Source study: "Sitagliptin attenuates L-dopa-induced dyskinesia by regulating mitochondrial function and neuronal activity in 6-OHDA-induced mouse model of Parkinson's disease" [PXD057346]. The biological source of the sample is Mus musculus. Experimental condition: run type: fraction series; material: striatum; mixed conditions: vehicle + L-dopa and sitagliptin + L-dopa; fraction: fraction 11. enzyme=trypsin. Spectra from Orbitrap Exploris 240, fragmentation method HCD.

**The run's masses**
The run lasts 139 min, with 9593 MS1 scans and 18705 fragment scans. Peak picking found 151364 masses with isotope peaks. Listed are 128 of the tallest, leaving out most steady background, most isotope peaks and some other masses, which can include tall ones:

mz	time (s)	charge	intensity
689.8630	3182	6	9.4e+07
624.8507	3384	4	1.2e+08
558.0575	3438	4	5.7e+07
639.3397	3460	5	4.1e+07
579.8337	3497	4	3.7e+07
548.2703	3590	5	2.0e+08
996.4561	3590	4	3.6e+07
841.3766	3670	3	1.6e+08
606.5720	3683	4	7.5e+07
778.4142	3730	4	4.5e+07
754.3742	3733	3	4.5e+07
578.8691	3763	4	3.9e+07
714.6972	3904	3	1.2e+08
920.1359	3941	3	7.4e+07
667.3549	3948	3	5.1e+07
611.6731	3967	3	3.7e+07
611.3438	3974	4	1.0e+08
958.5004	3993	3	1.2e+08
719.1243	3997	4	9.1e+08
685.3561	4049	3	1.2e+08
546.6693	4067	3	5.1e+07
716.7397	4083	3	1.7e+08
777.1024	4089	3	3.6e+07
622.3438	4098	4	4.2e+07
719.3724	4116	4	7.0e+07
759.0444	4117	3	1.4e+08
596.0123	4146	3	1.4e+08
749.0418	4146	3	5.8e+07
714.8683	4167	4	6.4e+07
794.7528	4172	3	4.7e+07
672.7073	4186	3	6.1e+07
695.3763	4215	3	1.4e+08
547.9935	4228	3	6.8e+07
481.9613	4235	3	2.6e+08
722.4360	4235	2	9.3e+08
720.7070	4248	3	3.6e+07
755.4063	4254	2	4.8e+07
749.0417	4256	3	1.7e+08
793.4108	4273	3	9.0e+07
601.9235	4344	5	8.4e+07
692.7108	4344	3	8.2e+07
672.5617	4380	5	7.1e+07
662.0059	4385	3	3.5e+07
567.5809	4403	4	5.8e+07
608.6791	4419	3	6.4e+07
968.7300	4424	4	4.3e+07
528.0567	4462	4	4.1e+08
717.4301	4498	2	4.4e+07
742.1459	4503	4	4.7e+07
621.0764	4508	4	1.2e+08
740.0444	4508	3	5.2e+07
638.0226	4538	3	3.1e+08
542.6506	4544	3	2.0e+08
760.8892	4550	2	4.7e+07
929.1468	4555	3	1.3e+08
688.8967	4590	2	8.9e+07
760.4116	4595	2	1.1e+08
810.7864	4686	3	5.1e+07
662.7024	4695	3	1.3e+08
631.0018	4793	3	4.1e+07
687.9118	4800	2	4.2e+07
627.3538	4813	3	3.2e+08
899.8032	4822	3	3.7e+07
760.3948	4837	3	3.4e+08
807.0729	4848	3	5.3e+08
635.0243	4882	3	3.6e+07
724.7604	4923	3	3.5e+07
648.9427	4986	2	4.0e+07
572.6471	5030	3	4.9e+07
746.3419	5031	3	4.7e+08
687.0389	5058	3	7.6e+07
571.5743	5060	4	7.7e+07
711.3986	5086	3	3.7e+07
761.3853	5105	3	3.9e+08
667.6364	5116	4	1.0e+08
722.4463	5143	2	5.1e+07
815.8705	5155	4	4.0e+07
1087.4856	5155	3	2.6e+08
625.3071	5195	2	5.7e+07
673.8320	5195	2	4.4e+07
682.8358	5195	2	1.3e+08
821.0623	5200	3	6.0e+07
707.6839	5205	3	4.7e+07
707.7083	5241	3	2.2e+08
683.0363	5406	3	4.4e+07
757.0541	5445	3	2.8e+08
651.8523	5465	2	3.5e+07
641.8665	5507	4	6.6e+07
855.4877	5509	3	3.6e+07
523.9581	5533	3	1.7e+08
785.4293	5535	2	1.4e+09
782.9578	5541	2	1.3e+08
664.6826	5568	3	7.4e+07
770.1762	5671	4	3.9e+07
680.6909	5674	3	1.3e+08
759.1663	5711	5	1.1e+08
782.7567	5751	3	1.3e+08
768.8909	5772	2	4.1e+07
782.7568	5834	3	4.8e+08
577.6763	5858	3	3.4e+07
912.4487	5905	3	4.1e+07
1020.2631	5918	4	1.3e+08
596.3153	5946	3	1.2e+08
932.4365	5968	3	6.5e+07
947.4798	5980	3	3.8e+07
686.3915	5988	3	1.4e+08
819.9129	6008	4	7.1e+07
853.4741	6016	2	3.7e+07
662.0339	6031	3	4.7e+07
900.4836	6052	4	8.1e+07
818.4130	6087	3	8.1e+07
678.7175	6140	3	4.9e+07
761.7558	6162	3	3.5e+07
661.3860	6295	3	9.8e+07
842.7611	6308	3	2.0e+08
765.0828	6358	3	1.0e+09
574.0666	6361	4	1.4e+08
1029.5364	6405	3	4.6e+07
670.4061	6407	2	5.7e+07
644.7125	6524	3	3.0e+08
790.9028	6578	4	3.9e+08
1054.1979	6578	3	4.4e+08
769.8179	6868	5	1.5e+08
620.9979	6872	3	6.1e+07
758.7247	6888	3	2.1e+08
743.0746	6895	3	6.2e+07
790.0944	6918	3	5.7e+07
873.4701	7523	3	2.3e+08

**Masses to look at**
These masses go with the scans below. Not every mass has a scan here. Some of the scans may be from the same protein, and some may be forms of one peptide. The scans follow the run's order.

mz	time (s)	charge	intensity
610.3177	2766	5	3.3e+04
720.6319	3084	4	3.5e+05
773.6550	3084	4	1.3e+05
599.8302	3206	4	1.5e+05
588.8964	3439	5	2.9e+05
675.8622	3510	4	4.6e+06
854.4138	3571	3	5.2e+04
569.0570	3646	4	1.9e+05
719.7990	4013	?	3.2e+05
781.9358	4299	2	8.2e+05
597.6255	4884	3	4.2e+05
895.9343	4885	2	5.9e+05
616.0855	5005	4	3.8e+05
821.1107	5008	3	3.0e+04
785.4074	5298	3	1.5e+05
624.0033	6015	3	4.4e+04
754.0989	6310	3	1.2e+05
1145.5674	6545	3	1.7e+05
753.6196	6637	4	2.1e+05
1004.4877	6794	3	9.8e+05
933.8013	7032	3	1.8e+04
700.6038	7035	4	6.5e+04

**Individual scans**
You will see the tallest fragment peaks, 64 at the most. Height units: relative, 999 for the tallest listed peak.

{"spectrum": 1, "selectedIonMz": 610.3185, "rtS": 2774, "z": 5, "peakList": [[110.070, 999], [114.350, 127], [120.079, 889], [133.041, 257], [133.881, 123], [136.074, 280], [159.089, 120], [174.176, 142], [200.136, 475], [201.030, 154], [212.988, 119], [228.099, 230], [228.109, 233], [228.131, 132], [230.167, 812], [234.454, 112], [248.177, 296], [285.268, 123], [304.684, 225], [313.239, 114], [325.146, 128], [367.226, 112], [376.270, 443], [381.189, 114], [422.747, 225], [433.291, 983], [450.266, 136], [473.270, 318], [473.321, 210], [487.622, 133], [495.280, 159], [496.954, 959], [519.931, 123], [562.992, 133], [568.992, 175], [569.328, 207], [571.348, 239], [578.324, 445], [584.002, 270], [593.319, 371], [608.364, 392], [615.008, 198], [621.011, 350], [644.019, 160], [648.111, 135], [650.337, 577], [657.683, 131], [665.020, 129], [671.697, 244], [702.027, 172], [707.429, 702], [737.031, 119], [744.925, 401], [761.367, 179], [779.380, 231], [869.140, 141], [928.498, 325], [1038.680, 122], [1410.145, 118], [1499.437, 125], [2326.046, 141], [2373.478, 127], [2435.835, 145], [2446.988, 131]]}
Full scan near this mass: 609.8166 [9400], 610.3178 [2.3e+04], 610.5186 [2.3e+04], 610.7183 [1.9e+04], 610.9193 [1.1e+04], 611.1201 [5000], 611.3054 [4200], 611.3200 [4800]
Proposed peptide: (tmt)-HQLVHTGEK(tmt)PFQC(cam)TFEGC(cam)GK(tmt)
How sure: fairly confident, 90%
Not ruled out: n/a
Protein: Transcriptional repressor protein YY1 (Yy1, Q00899)
Fragment assignments: 376.270 = y(1); 433.291 = y(2); 593.319 = y(3); 650.337 = y(4); 779.380 = y(5); 367.226 = b(1); 495.280 = b(2); 608.364 = b(3); 304.684 = b(3)^2; 707.429 = b(4); 422.747 = b(5)^2; 473.270 = b(6)^2; 744.925 = b(9)^2; 496.954 = b(9)^3; 578.324 = b(11)^3; 621.011 = b(12)^3; 761.367 = y(5)-H2O; 381.189 = y(5)-H2O^2; 928.498 = b(6)-NH3; 110.070 = imm H; 120.079 = imm F; 133.041 = imm C(cam); 230.167 = whole tag

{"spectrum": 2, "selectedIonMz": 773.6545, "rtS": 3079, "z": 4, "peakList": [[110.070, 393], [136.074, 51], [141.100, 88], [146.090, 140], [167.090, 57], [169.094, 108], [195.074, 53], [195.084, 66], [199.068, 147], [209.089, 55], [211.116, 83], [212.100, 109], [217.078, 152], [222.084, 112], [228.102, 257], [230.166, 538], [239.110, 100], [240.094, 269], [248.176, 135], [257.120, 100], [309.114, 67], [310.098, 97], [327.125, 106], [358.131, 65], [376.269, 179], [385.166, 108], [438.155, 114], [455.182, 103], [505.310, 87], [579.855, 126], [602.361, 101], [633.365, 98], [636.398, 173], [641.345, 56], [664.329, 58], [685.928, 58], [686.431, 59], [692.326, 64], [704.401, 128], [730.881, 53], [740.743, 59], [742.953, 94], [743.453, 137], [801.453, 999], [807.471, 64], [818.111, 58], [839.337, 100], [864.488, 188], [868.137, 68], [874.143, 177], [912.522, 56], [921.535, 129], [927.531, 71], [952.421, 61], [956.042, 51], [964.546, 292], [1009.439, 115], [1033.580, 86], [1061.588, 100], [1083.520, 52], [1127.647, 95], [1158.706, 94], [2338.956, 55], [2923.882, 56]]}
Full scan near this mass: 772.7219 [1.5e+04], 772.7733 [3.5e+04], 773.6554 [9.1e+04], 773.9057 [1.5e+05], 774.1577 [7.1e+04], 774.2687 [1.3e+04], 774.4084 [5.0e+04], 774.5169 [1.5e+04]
Proposed peptide: unidentified

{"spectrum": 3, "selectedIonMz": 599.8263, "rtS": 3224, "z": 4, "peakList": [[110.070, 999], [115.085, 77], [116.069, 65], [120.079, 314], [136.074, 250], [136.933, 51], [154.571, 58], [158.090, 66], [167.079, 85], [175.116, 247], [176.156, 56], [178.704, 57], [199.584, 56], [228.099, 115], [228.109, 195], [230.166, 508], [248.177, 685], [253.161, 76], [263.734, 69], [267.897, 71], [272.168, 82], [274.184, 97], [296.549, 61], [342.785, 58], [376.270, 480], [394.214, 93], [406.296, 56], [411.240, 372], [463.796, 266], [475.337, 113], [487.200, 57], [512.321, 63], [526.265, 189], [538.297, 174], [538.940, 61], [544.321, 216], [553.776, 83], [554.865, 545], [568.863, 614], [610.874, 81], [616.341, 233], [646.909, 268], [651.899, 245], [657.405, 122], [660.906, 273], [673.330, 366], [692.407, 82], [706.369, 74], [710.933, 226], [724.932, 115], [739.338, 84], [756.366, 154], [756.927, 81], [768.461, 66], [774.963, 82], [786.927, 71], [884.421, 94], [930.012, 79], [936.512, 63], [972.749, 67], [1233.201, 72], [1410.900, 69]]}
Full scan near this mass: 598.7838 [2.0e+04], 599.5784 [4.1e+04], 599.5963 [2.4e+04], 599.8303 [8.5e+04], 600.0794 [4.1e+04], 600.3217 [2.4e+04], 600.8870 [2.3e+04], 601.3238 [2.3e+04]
Proposed peptide: (tmt)-VSGALIRPLPSQQM(ox)FDHVR
How sure: confident, 99%
Not ruled out: n/a
Protein: Protein disulfide-isomerase TMX3 (Tmx3, Q8BXZ1)
Fragment assignments: 175.116 = y(1); 274.184 = y(2); 411.240 = y(3); 526.265 = y(4); 673.330 = y(5); 544.321 = b(4); 657.405 = b(5); 463.796 = b(7)^2; 512.321 = b(8)^2; 568.863 = b(9)^2; 660.906 = b(11)^2; 724.932 = b(12)^2; 158.090 = y(1)-NH3; 394.214 = y(3)-NH3; 756.366 = y(6)-CH4SO; 884.421 = y(7)-CH4SO; 651.899 = b(11)-H2O^2; 110.070 = imm H; 120.079 = imm F; 230.166 = whole tag

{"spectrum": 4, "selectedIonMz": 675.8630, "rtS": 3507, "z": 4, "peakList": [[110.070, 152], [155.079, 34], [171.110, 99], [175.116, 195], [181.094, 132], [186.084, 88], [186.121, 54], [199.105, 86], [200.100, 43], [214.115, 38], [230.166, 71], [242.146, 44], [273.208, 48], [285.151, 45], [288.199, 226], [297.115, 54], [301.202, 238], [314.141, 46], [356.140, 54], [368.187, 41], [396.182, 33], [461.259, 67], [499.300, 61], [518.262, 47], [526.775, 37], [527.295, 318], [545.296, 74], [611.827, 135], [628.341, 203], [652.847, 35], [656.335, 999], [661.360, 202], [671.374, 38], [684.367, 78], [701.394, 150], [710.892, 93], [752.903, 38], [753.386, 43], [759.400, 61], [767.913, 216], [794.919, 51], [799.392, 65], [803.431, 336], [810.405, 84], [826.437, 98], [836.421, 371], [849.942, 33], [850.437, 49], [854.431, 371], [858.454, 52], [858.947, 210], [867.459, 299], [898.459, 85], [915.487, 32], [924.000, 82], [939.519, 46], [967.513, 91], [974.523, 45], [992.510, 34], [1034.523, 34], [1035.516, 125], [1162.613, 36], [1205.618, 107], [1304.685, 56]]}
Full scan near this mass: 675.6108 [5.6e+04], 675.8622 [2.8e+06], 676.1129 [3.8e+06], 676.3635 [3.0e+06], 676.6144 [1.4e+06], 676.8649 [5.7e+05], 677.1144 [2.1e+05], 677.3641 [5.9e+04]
Proposed peptide: (tmt)-APEEPTIQANVVGIHVDRQELR
How sure: confident, 99%
Not ruled out: n/a
Protein: Cell surface glycoprotein MUC18 (Mcam, Q8R2Y2)
Fragment assignments: 175.116 = y(1); 288.199 = y(2); 545.296 = y(4); 701.394 = y(5); 915.487 = y(7); 526.775 = y(8)^2; 611.827 = y(10)^2; 661.360 = y(11)^2; 710.892 = y(12)^2; 767.913 = y(13)^2; 803.431 = y(14)^2; 867.459 = y(15)^2; 924.000 = y(16)^2; 974.523 = y(17)^2; 301.202 = b(1); 527.295 = b(3); 656.335 = b(4); 753.386 = b(5); 854.431 = b(6); 967.513 = b(7); 684.367 = y(5)-NH3; 799.392 = y(6)-NH3; 898.459 = y(7)-NH3; 1034.523 = y(8)-H2O; 1035.516 = y(8)-NH3; 518.262 = y(8)-NH3^2; 1205.618 = y(10)-NH3; 1304.685 = y(11)-NH3; 652.847 = y(11)-NH3^2; 759.400 = y(13)-NH3^2; 794.919 = y(14)-NH3^2; 858.454 = y(15)-H2O^2; 858.947 = y(15)-NH3^2; 836.421 = b(6)-H2O; 273.208 = a(1); 499.300 = a(3); 628.341 = a(4); 826.437 = a(6); 939.519 = a(7); 171.110 = internal GI; 181.094 = internal PT-H2O; 186.084 = internal AN; 186.121 = internal NV-CO; 199.105 = internal PT; 200.100 = internal QA; 214.115 = internal NV; 242.146 = internal IQ; 285.151 = internal ANV; 314.141 = internal QAN; 356.140 = internal PEE; 110.070 = imm H; 230.166 = whole tag

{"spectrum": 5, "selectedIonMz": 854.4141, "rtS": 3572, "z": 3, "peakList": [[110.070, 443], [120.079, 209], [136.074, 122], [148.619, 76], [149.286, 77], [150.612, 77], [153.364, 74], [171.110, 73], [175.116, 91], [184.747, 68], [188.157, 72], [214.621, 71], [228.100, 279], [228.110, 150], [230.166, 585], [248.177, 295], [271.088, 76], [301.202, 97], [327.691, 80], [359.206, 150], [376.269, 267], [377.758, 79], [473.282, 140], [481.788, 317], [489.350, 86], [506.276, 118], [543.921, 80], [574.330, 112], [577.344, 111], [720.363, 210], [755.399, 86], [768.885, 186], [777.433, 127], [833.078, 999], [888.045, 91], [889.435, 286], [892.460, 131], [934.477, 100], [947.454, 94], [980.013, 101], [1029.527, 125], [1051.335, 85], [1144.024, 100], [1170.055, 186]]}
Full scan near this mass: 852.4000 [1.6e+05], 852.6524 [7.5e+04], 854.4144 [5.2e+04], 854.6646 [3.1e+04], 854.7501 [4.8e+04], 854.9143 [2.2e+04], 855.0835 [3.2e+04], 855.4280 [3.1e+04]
Proposed peptide: (tmt)-EFVDGM(ox)TELGC(cam)DSTERLK(tmt)
How sure: fairly confident, 90%
Not ruled out: n/a
Protein: DCN1-like protein 2 (Dcun1d2, Q8BZJ7)
Fragment assignments: 376.269 = y(1); 489.350 = y(2); 481.788 = y(6)^2; 768.885 = y(11)^2; 359.206 = b(1); 506.276 = b(2); 720.363 = b(4); 577.344 = a(3); 833.078 = prec-CH4SO^3; 120.079 = imm F; 230.166 = whole tag

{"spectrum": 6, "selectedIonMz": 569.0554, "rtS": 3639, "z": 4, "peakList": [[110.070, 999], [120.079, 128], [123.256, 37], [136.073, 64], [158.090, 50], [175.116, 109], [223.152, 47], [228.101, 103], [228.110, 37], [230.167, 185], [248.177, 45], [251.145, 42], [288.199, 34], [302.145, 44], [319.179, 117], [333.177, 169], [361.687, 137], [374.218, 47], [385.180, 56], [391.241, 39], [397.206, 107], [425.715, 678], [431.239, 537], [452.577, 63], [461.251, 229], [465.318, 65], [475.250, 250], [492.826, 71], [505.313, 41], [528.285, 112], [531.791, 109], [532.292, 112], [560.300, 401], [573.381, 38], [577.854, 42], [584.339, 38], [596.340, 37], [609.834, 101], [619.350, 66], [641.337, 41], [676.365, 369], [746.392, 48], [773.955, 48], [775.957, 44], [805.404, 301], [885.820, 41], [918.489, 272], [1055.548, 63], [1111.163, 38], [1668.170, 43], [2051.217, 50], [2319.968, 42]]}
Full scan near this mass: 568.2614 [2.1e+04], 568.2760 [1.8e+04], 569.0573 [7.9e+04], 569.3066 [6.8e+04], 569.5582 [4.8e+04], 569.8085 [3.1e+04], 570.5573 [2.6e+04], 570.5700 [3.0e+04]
Proposed peptide: (tmt)-SGGPHGAGVLGVHLEGPFISR
How sure: confident, 99%
Not ruled out: n/a
Protein: N-acetylglucosamine-6-phosphate deacetylase (Amdhd2, Q8JZV7)
Fragment assignments: 175.116 = y(1); 619.350 = y(5); 676.365 = y(6); 805.404 = y(7); 918.489 = y(8); 1055.548 = y(9); 374.218 = b(2); 431.239 = b(3); 528.285 = b(4); 333.177 = b(5)^2; 361.687 = b(6)^2; 397.206 = b(7)^2; 425.715 = b(8)^2; 475.250 = b(9)^2; 531.791 = b(10)^2; 560.300 = b(11)^2; 609.834 = b(12)^2; 452.577 = b(13)^3; 158.090 = y(1)-NH3; 223.152 = internal HL-CO; 251.145 = internal HL; 302.145 = internal GPF; 110.070 = imm H; 120.079 = imm F; 230.167 = whole tag; 532.292 = b(10)^2 iso1

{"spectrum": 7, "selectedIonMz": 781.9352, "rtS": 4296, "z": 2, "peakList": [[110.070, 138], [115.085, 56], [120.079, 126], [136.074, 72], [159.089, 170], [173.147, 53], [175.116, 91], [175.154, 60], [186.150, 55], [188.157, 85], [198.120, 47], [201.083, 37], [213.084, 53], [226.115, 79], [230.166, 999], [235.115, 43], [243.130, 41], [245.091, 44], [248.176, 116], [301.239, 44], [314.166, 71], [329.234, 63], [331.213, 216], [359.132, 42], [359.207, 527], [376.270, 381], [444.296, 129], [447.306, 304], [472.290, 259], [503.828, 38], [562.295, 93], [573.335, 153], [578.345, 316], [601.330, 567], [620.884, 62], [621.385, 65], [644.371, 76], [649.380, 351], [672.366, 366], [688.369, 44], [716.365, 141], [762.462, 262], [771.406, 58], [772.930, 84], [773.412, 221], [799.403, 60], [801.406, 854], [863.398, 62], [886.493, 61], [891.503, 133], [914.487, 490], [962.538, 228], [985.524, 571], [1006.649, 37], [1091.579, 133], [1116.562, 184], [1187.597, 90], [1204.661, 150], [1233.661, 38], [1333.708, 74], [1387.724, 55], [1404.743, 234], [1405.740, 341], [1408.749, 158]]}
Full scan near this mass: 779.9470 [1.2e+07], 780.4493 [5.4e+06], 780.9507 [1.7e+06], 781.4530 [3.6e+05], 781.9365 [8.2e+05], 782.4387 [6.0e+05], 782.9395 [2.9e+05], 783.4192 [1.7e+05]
Proposed peptide: (tmt)-ELEAELAMAK(tmt)
How sure: confident, 99%
Not ruled out: n/a
Protein: Kazrin (Kazn, Q69ZS8)
Fragment assignments: 376.270 = y(1); 447.306 = y(2); 578.345 = y(3); 649.380 = y(4); 762.462 = y(5); 891.503 = y(6); 962.538 = y(7); 1091.579 = y(8); 1204.661 = y(9); 359.207 = b(1); 472.290 = b(2); 601.330 = b(3); 672.366 = b(4); 801.406 = b(5); 914.487 = b(6); 985.524 = b(7); 1116.562 = b(8); 1187.597 = b(9); 331.213 = a(1); 444.296 = a(2); 573.335 = a(3); 644.371 = a(4); 773.412 = a(5); 886.493 = a(6); 772.930 = prec-H2O^2; 201.083 = internal EA; 243.130 = internal LE; 314.166 = internal LEA; 230.166 = whole tag

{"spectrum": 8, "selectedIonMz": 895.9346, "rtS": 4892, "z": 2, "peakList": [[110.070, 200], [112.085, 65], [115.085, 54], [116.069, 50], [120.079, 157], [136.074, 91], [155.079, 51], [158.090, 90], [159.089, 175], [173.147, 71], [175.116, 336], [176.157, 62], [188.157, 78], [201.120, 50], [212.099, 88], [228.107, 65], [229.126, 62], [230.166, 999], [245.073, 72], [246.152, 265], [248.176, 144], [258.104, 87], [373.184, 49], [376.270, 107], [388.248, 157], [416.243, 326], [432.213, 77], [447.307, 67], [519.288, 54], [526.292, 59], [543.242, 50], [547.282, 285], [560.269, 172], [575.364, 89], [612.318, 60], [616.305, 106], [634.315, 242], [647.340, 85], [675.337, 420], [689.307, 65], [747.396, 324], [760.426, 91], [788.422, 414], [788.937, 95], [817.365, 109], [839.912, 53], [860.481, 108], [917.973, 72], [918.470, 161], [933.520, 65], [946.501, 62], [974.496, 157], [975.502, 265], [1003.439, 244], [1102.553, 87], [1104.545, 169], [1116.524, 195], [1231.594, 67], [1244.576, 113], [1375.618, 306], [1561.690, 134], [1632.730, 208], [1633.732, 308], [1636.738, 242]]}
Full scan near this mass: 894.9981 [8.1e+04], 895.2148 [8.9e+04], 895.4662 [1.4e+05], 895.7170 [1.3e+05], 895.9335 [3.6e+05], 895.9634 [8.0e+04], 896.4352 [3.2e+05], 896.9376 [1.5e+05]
Proposed peptide: (tmt)-WMQLWQEQGEAR
How sure: confident, 99%
Not ruled out: n/a
Protein: NT-3 growth factor receptor (Ntrk3, Q6VNS1)
Fragment assignments: 175.116 = y(1); 246.152 = y(2); 432.213 = y(4); 560.269 = y(5); 689.307 = y(6); 817.365 = y(7); 1003.439 = y(8); 1116.524 = y(9); 1244.576 = y(10); 1375.618 = y(11); 416.243 = b(1); 547.282 = b(2); 675.337 = b(3); 788.422 = b(4); 974.496 = b(5); 1102.553 = b(6); 1231.594 = b(7); 158.090 = y(1)-NH3; 229.126 = y(2)-NH3; 543.242 = y(5)-NH3; 388.248 = a(1); 519.288 = a(2); 647.340 = a(3); 760.426 = a(4); 946.501 = a(5); 258.104 = internal GEA; 373.184 = internal MQL; 112.085 = imm R-NH3; 159.089 = imm W; 230.166 = whole tag

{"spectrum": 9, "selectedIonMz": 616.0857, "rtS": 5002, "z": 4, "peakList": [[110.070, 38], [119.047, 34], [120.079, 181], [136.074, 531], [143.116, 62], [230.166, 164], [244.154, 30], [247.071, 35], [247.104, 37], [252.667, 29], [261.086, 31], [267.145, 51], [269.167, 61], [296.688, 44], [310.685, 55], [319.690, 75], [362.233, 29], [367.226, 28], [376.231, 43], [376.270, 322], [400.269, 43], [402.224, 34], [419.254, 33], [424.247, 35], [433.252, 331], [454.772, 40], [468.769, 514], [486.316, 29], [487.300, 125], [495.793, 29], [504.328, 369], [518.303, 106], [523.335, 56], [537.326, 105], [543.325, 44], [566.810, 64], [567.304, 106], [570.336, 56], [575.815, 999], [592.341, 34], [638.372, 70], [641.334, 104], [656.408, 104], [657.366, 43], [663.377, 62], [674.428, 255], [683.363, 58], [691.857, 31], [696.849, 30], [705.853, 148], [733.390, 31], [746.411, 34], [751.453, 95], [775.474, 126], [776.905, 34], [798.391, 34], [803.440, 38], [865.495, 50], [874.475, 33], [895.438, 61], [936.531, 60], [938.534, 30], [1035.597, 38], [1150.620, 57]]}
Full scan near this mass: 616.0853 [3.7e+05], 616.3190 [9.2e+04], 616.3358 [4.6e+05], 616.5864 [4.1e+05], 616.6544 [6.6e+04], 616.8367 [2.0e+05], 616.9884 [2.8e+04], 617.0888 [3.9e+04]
Proposed peptide: (tmt)-GLHTLNAVDMELYTGLQK(tmt)
How sure: confident, 99%
Not ruled out: n/a
Protein: NT-3 growth factor receptor (Ntrk3, Q6VNS1)
Fragment assignments: 376.270 = y(1); 504.328 = y(2); 252.667 = y(2)^2; 674.428 = y(4); 775.474 = y(5); 938.534 = y(6); 400.269 = b(2); 537.326 = b(3); 269.167 = b(3)^2; 638.372 = b(4); 319.690 = b(4)^2; 751.453 = b(5); 376.231 = b(5)^2; 865.495 = b(6); 433.252 = b(6)^2; 936.531 = b(7); 468.769 = b(7)^2; 1035.597 = b(8); 518.303 = b(8)^2; 1150.620 = b(9); 575.815 = b(9)^2; 641.334 = b(10)^2; 705.853 = b(11)^2; 486.316 = y(2)-H2O; 487.300 = y(2)-NH3; 244.154 = y(2)-NH3^2; 310.685 = b(4)-H2O^2; 367.226 = b(5)-H2O^2; 424.247 = b(6)-H2O^2; 566.810 = b(9)-H2O^2; 567.304 = b(9)-NH3^2; 696.849 = b(11)-H2O^2; 247.071 = internal DM; 261.086 = internal ME; 110.070 = imm H; 136.074 = imm Y; 230.166 = whole tag

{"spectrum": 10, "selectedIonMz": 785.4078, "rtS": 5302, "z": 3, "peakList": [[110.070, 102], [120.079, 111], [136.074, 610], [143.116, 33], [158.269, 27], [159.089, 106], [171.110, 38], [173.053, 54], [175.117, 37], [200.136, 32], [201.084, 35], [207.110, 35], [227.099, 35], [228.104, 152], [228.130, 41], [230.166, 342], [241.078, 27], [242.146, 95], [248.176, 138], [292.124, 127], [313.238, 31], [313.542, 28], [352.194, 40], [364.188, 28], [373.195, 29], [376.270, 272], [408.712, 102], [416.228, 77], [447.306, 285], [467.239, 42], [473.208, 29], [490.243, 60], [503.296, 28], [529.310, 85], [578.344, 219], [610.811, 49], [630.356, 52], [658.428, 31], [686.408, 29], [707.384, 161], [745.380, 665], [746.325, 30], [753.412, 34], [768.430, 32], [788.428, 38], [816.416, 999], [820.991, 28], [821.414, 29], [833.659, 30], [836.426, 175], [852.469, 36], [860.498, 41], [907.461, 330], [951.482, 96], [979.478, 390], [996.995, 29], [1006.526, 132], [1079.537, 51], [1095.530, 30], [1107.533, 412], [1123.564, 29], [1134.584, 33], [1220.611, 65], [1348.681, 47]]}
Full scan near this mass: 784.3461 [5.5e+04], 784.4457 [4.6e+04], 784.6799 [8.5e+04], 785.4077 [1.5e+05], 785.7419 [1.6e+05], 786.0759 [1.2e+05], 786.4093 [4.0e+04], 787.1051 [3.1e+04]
Proposed peptide: (tmt)-GELTDAYQLQVAEEMAK(tmt)
How sure: confident, 99%
Not ruled out: n/a
Protein: Jouberin (Ahi1, Q8K3E5)
Fragment assignments: 376.270 = y(1); 447.306 = y(2); 578.344 = y(3); 707.384 = y(4); 836.426 = y(5); 907.461 = y(6); 1006.526 = y(7); 1134.584 = y(8); 416.228 = b(2); 529.310 = b(3); 630.356 = b(4); 745.380 = b(5); 816.416 = b(6); 979.478 = b(7); 1107.533 = b(8); 1220.611 = b(9); 1348.681 = b(10); 788.428 = a(6); 951.482 = a(7); 1079.537 = a(8); 143.116 = internal VA-CO; 171.110 = internal VA; 200.136 = internal QV-CO; 201.084 = internal AE; 228.130 = internal QV; 242.146 = internal QL; 292.124 = internal YQ; 136.074 = imm Y; 230.166 = whole tag

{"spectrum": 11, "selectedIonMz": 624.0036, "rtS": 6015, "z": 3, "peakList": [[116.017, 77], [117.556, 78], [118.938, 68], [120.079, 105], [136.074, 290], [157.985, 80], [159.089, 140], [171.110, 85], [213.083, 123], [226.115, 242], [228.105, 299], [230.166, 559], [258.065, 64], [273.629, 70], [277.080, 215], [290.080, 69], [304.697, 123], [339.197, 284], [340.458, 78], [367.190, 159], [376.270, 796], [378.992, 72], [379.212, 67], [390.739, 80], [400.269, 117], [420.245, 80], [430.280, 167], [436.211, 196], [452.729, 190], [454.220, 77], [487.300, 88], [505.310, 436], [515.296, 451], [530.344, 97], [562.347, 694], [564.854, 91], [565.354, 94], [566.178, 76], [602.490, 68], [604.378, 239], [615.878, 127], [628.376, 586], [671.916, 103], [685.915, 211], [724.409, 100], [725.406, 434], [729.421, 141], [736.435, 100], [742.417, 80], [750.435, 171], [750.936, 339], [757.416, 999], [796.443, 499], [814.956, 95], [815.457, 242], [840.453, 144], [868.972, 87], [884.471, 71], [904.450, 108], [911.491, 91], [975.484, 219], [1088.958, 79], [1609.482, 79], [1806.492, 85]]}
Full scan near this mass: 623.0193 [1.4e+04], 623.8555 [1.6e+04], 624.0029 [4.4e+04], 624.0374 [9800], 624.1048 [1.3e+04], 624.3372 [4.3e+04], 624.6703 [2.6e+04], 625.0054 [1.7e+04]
Proposed peptide: (tmt)-GLDLEM(ox)AVAYWK(tmt)
How sure: confident, 99%
Not ruled out: n/a
Protein: DCN1-like protein 2 (Dcun1d2, Q8BZJ7)
Fragment assignments: 376.270 = y(1); 562.347 = y(2); 725.406 = y(3); 796.443 = y(4); 400.269 = b(2); 515.296 = b(3); 628.376 = b(4); 757.416 = b(5); 904.450 = b(6); 975.484 = b(7); 840.453 = b(6)-CH4SO; 911.491 = b(7)-CH4SO; 487.300 = a(3); 729.421 = a(5); 171.110 = internal AV; 277.080 = internal EM(ox); 136.074 = imm Y; 159.089 = imm W; 230.166 = whole tag

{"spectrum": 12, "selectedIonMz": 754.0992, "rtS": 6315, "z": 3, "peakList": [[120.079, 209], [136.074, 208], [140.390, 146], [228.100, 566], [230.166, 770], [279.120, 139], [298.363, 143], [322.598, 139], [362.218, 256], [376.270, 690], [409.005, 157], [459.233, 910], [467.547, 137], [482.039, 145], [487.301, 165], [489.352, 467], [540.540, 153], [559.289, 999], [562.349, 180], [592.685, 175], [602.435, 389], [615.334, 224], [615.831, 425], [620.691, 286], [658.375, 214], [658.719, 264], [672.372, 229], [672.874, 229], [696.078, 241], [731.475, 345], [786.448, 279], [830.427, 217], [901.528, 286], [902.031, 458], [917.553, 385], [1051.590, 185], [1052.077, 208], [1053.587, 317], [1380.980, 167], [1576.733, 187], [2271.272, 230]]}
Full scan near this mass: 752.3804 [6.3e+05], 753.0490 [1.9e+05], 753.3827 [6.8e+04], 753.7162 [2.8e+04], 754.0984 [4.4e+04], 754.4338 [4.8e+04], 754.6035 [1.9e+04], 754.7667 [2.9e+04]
Proposed peptide: (tmt)-NN(deam)GK(tmt)EDLIWEILK(tmt)
How sure: fairly confident, 90%
Not ruled out: (tmt)-N(deam)NGK(tmt)EDLIWEILK(tmt), doubtful, 5%
Protein: Serotransferrin (Tf, Q921I1)
Fragment assignments under the best match: 376.270 = y(1); 489.352 = y(2); 602.435 = y(3); 731.475 = y(4); 917.553 = y(5); 901.528 = y(11)^2; 459.233 = b(2); 559.289 = b(6)^2; 615.831 = b(7)^2; 672.372 = b(8)^2; 487.301 = internal K(tmt)E; 230.166 = whole tag; 672.874 = b(8)^2 iso1; 902.031 = y(11)^2 iso1

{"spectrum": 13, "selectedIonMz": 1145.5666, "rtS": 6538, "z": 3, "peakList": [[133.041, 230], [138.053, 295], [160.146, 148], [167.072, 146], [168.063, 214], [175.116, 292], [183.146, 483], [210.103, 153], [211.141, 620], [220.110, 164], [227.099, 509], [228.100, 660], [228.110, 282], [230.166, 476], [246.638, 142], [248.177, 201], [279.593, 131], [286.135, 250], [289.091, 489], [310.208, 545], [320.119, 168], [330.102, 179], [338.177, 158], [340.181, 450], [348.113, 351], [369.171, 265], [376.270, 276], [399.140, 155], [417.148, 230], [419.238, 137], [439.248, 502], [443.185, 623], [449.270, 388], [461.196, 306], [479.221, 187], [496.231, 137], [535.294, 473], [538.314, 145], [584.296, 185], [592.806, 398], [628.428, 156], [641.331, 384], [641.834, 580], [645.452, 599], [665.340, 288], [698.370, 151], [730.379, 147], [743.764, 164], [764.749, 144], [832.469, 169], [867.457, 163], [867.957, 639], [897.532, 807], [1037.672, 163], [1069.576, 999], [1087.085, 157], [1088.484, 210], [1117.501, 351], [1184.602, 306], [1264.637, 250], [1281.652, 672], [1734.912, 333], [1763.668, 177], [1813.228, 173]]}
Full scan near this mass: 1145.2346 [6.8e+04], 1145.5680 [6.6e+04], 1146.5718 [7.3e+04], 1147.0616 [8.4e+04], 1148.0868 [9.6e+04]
Proposed peptide: no peptide assigned

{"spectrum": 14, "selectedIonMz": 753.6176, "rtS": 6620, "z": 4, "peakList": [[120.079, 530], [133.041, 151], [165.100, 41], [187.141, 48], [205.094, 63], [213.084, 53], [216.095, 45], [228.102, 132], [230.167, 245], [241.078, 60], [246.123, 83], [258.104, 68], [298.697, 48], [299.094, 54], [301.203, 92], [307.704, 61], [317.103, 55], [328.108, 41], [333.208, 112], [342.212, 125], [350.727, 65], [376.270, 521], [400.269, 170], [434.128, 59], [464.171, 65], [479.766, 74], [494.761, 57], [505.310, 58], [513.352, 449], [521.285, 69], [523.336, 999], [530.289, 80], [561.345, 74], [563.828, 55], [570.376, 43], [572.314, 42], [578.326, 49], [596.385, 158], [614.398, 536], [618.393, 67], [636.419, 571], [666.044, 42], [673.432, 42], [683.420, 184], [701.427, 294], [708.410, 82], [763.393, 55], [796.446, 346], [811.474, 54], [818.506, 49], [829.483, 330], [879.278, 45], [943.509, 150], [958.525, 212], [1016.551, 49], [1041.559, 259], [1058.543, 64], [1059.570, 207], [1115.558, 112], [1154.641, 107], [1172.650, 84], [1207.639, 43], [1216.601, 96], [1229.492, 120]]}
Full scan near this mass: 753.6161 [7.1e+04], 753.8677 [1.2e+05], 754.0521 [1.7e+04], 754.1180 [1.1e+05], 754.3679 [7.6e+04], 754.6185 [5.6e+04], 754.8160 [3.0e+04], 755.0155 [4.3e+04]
Proposed peptide: (tmt)-AVLTSQETLFGGSDC(cam)TGN(deam)FC(cam)LFK(tmt)
How sure: confident, 98%
Not ruled out: n/a
Protein: Serotransferrin (Tf, Q921I1)
Fragment assignments: 376.270 = y(1); 523.336 = y(2); 636.419 = y(3); 796.446 = y(4); 943.509 = y(5); 1058.543 = y(6); 1115.558 = y(7); 1216.601 = y(8); 301.203 = b(1); 400.269 = b(2); 513.352 = b(3); 614.398 = b(4); 701.427 = b(5); 829.483 = b(6); 958.525 = b(7); 1059.570 = b(8); 1172.650 = b(9); 596.385 = b(4)-H2O; 683.420 = b(5)-H2O; 811.474 = b(6)-H2O; 1041.559 = b(8)-H2O; 1154.641 = b(9)-H2O; 673.432 = a(5); 205.094 = internal FG; 216.095 = internal SQ; 258.104 = internal QE; 317.103 = internal GGSD; 434.128 = internal DC(cam)TG; 120.079 = imm F; 133.041 = imm C(cam); 230.167 = whole tag

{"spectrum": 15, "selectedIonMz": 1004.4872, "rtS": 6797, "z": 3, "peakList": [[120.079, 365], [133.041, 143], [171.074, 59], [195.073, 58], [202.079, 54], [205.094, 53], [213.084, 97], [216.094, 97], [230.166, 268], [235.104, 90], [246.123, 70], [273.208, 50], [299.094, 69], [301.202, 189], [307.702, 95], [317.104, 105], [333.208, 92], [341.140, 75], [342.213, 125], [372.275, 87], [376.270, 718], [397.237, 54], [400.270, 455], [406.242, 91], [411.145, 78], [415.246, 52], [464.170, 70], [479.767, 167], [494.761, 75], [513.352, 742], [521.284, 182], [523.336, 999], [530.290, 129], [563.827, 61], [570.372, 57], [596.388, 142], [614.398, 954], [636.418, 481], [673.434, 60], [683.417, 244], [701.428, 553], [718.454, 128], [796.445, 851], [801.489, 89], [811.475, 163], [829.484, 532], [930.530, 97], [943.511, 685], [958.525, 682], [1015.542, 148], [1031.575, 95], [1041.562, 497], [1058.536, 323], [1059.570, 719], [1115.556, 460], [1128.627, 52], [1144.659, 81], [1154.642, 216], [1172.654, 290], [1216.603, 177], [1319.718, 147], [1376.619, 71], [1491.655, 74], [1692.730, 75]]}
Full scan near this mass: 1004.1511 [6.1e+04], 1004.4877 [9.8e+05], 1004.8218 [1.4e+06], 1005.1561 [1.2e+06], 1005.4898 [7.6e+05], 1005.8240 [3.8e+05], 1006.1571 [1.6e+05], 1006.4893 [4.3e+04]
Same neutral mass as scan 14, in a different charge state, but 3 min later. Shared peaks include scan 14's y(1), y(2), y(3), y(4), y(5), y(6), y(7) and y(8).
Proposed peptide: (tmt)-AVLTSQETLFGGSDC(cam)TGN(deam)FC(cam)LFK(tmt)
How sure: confident, 99%
Not ruled out: n/a
Protein: Serotransferrin (Tf, Q921I1)
Fragment assignments: 376.270 = y(1); 523.336 = y(2); 636.418 = y(3); 796.445 = y(4); 943.511 = y(5); 1058.536 = y(6); 1115.556 = y(7); 1216.603 = y(8); 1376.619 = y(9); 1491.655 = y(10); 1692.730 = y(13); 301.202 = b(1); 400.270 = b(2); 513.352 = b(3); 614.398 = b(4); 701.428 = b(5); 829.484 = b(6); 958.525 = b(7); 1059.570 = b(8); 1172.654 = b(9); 1319.718 = b(10); 596.388 = b(4)-H2O; 683.417 = b(5)-H2O; 811.475 = b(6)-H2O; 1041.562 = b(8)-H2O; 1154.642 = b(9)-H2O; 273.208 = a(1); 372.275 = a(2); 673.434 = a(5); 801.489 = a(6); 930.530 = a(7); 1031.575 = a(8); 1144.659 = a(9); 202.079 = internal GGS; 205.094 = internal FG; 216.094 = internal SQ; 317.104 = internal GGSD; 120.079 = imm F; 133.041 = imm C(cam); 230.166 = whole tag

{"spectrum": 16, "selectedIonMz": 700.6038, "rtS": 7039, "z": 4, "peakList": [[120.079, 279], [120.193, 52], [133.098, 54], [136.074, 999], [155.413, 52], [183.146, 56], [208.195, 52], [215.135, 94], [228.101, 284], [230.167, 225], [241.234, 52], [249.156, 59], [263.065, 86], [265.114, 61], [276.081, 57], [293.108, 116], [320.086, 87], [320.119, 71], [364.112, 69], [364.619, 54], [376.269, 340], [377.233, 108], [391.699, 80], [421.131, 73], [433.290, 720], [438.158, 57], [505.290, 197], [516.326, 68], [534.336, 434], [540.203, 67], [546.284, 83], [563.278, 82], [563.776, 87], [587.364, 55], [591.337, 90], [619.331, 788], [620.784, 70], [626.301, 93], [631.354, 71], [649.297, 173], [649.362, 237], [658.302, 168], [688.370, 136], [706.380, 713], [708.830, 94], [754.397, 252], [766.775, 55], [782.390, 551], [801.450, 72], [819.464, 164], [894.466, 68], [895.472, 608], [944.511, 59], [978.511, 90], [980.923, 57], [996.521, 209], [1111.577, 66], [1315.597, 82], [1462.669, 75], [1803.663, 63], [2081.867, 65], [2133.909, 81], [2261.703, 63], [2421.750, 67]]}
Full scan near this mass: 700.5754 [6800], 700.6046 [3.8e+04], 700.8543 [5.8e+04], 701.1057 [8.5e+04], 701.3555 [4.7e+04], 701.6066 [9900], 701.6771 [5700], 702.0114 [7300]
Proposed peptide: (tmt)-FQNYLTM(ox)DGFLLYELGDTGK(tmt)
How sure: confident, 99%
Not ruled out: n/a
Protein: Protein disulfide-isomerase TMX3 (Tmx3, Q8BXZ1)
Fragment assignments: 376.269 = y(1); 433.290 = y(2); 534.336 = y(3); 649.362 = y(4); 706.380 = y(5); 819.464 = y(6); 377.233 = b(1); 505.290 = b(2); 619.331 = b(3); 782.390 = b(4); 895.472 = b(5); 996.521 = b(6); 1315.597 = b(9); 1462.669 = b(10); 516.326 = y(3)-H2O; 631.354 = y(4)-H2O; 688.370 = y(5)-H2O; 801.450 = y(6)-H2O; 978.511 = b(6)-H2O; 591.337 = a(3); 754.397 = a(4); 215.135 = internal LT; 263.065 = internal M(ox)D; 265.114 = internal YE-CO; 293.108 = internal YE; 320.086 = internal M(ox)DG; 320.119 = internal DGF; 364.112 = internal TM(ox)D; 421.131 = internal TM(ox)DG; 120.079 = imm F; 136.074 = imm Y; 230.167 = whole tag

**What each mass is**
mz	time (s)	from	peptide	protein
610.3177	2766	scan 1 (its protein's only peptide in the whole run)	(tmt)-HQLVHTGEK(tmt)PFQC(cam)TFEGC(cam)GK(tmt)	Yy1 (rests on one peptide)
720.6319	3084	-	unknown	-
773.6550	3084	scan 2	unknown	-
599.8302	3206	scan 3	(tmt)-VSGALIRPLPSQQM(ox)FDHVR	Tmx3
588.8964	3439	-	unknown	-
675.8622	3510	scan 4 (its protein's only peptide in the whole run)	(tmt)-APEEPTIQANVVGIHVDRQELR	Mcam (rests on one peptide)
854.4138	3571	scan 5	(tmt)-EFVDGM(ox)TELGC(cam)DSTERLK(tmt)	Dcun1d2
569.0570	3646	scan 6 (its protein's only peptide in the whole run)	(tmt)-SGGPHGAGVLGVHLEGPFISR	Amdhd2 (rests on one peptide)
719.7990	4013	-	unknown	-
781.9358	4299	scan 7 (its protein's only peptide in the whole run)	(tmt)-ELEAELAMAK(tmt)	Kazn (rests on one peptide)
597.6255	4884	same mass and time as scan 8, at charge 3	(tmt)-WMQLWQEQGEAR	Ntrk3
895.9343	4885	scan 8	(tmt)-WMQLWQEQGEAR	Ntrk3
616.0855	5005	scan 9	(tmt)-GLHTLNAVDMELYTGLQK(tmt)	Ntrk3
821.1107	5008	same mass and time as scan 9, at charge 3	(tmt)-GLHTLNAVDMELYTGLQK(tmt)	Ntrk3
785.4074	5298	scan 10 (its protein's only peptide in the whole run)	(tmt)-GELTDAYQLQVAEEMAK(tmt)	Ahi1 (rests on one peptide)
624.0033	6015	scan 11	(tmt)-GLDLEM(ox)AVAYWK(tmt)	Dcun1d2
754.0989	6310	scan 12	(tmt)-NN(deam)GK(tmt)EDLIWEILK(tmt) (site uncertain)	Tf
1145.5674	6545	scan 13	unknown	-
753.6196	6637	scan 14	(tmt)-AVLTSQETLFGGSDC(cam)TGN(deam)FC(cam)LFK(tmt)	Tf
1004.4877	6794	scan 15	(tmt)-AVLTSQETLFGGSDC(cam)TGN(deam)FC(cam)LFK(tmt)	Tf
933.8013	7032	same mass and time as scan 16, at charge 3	(tmt)-FQNYLTM(ox)DGFLLYELGDTGK(tmt)	Tmx3
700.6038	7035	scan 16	(tmt)-FQNYLTM(ox)DGFLLYELGDTGK(tmt)	Tmx3

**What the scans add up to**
- Scans 3 and 16: 2 peptides of Protein disulfide-isomerase TMX3 (Tmx3, Q8BXZ1). These scans cover residues 132-150 and 231-250 of its 456 residues.
- Scans 5 and 11: 2 peptides of DCN1-like protein 2 (Dcun1d2, Q8BZJ7). These scans cover residues 121-138 and 172-183 of its 259 residues.
- Scans 8 and 9: 2 peptides of NT-3 growth factor receptor (Ntrk3, Q6VNS1). These scans cover residues 90-107 and 170-181 of its 825 residues.
- Scans 12, 14 and 15: 2 peptides of Serotransferrin (Tf, Q921I1). These scans cover residues 275-287 and 619-641 of its 697 residues.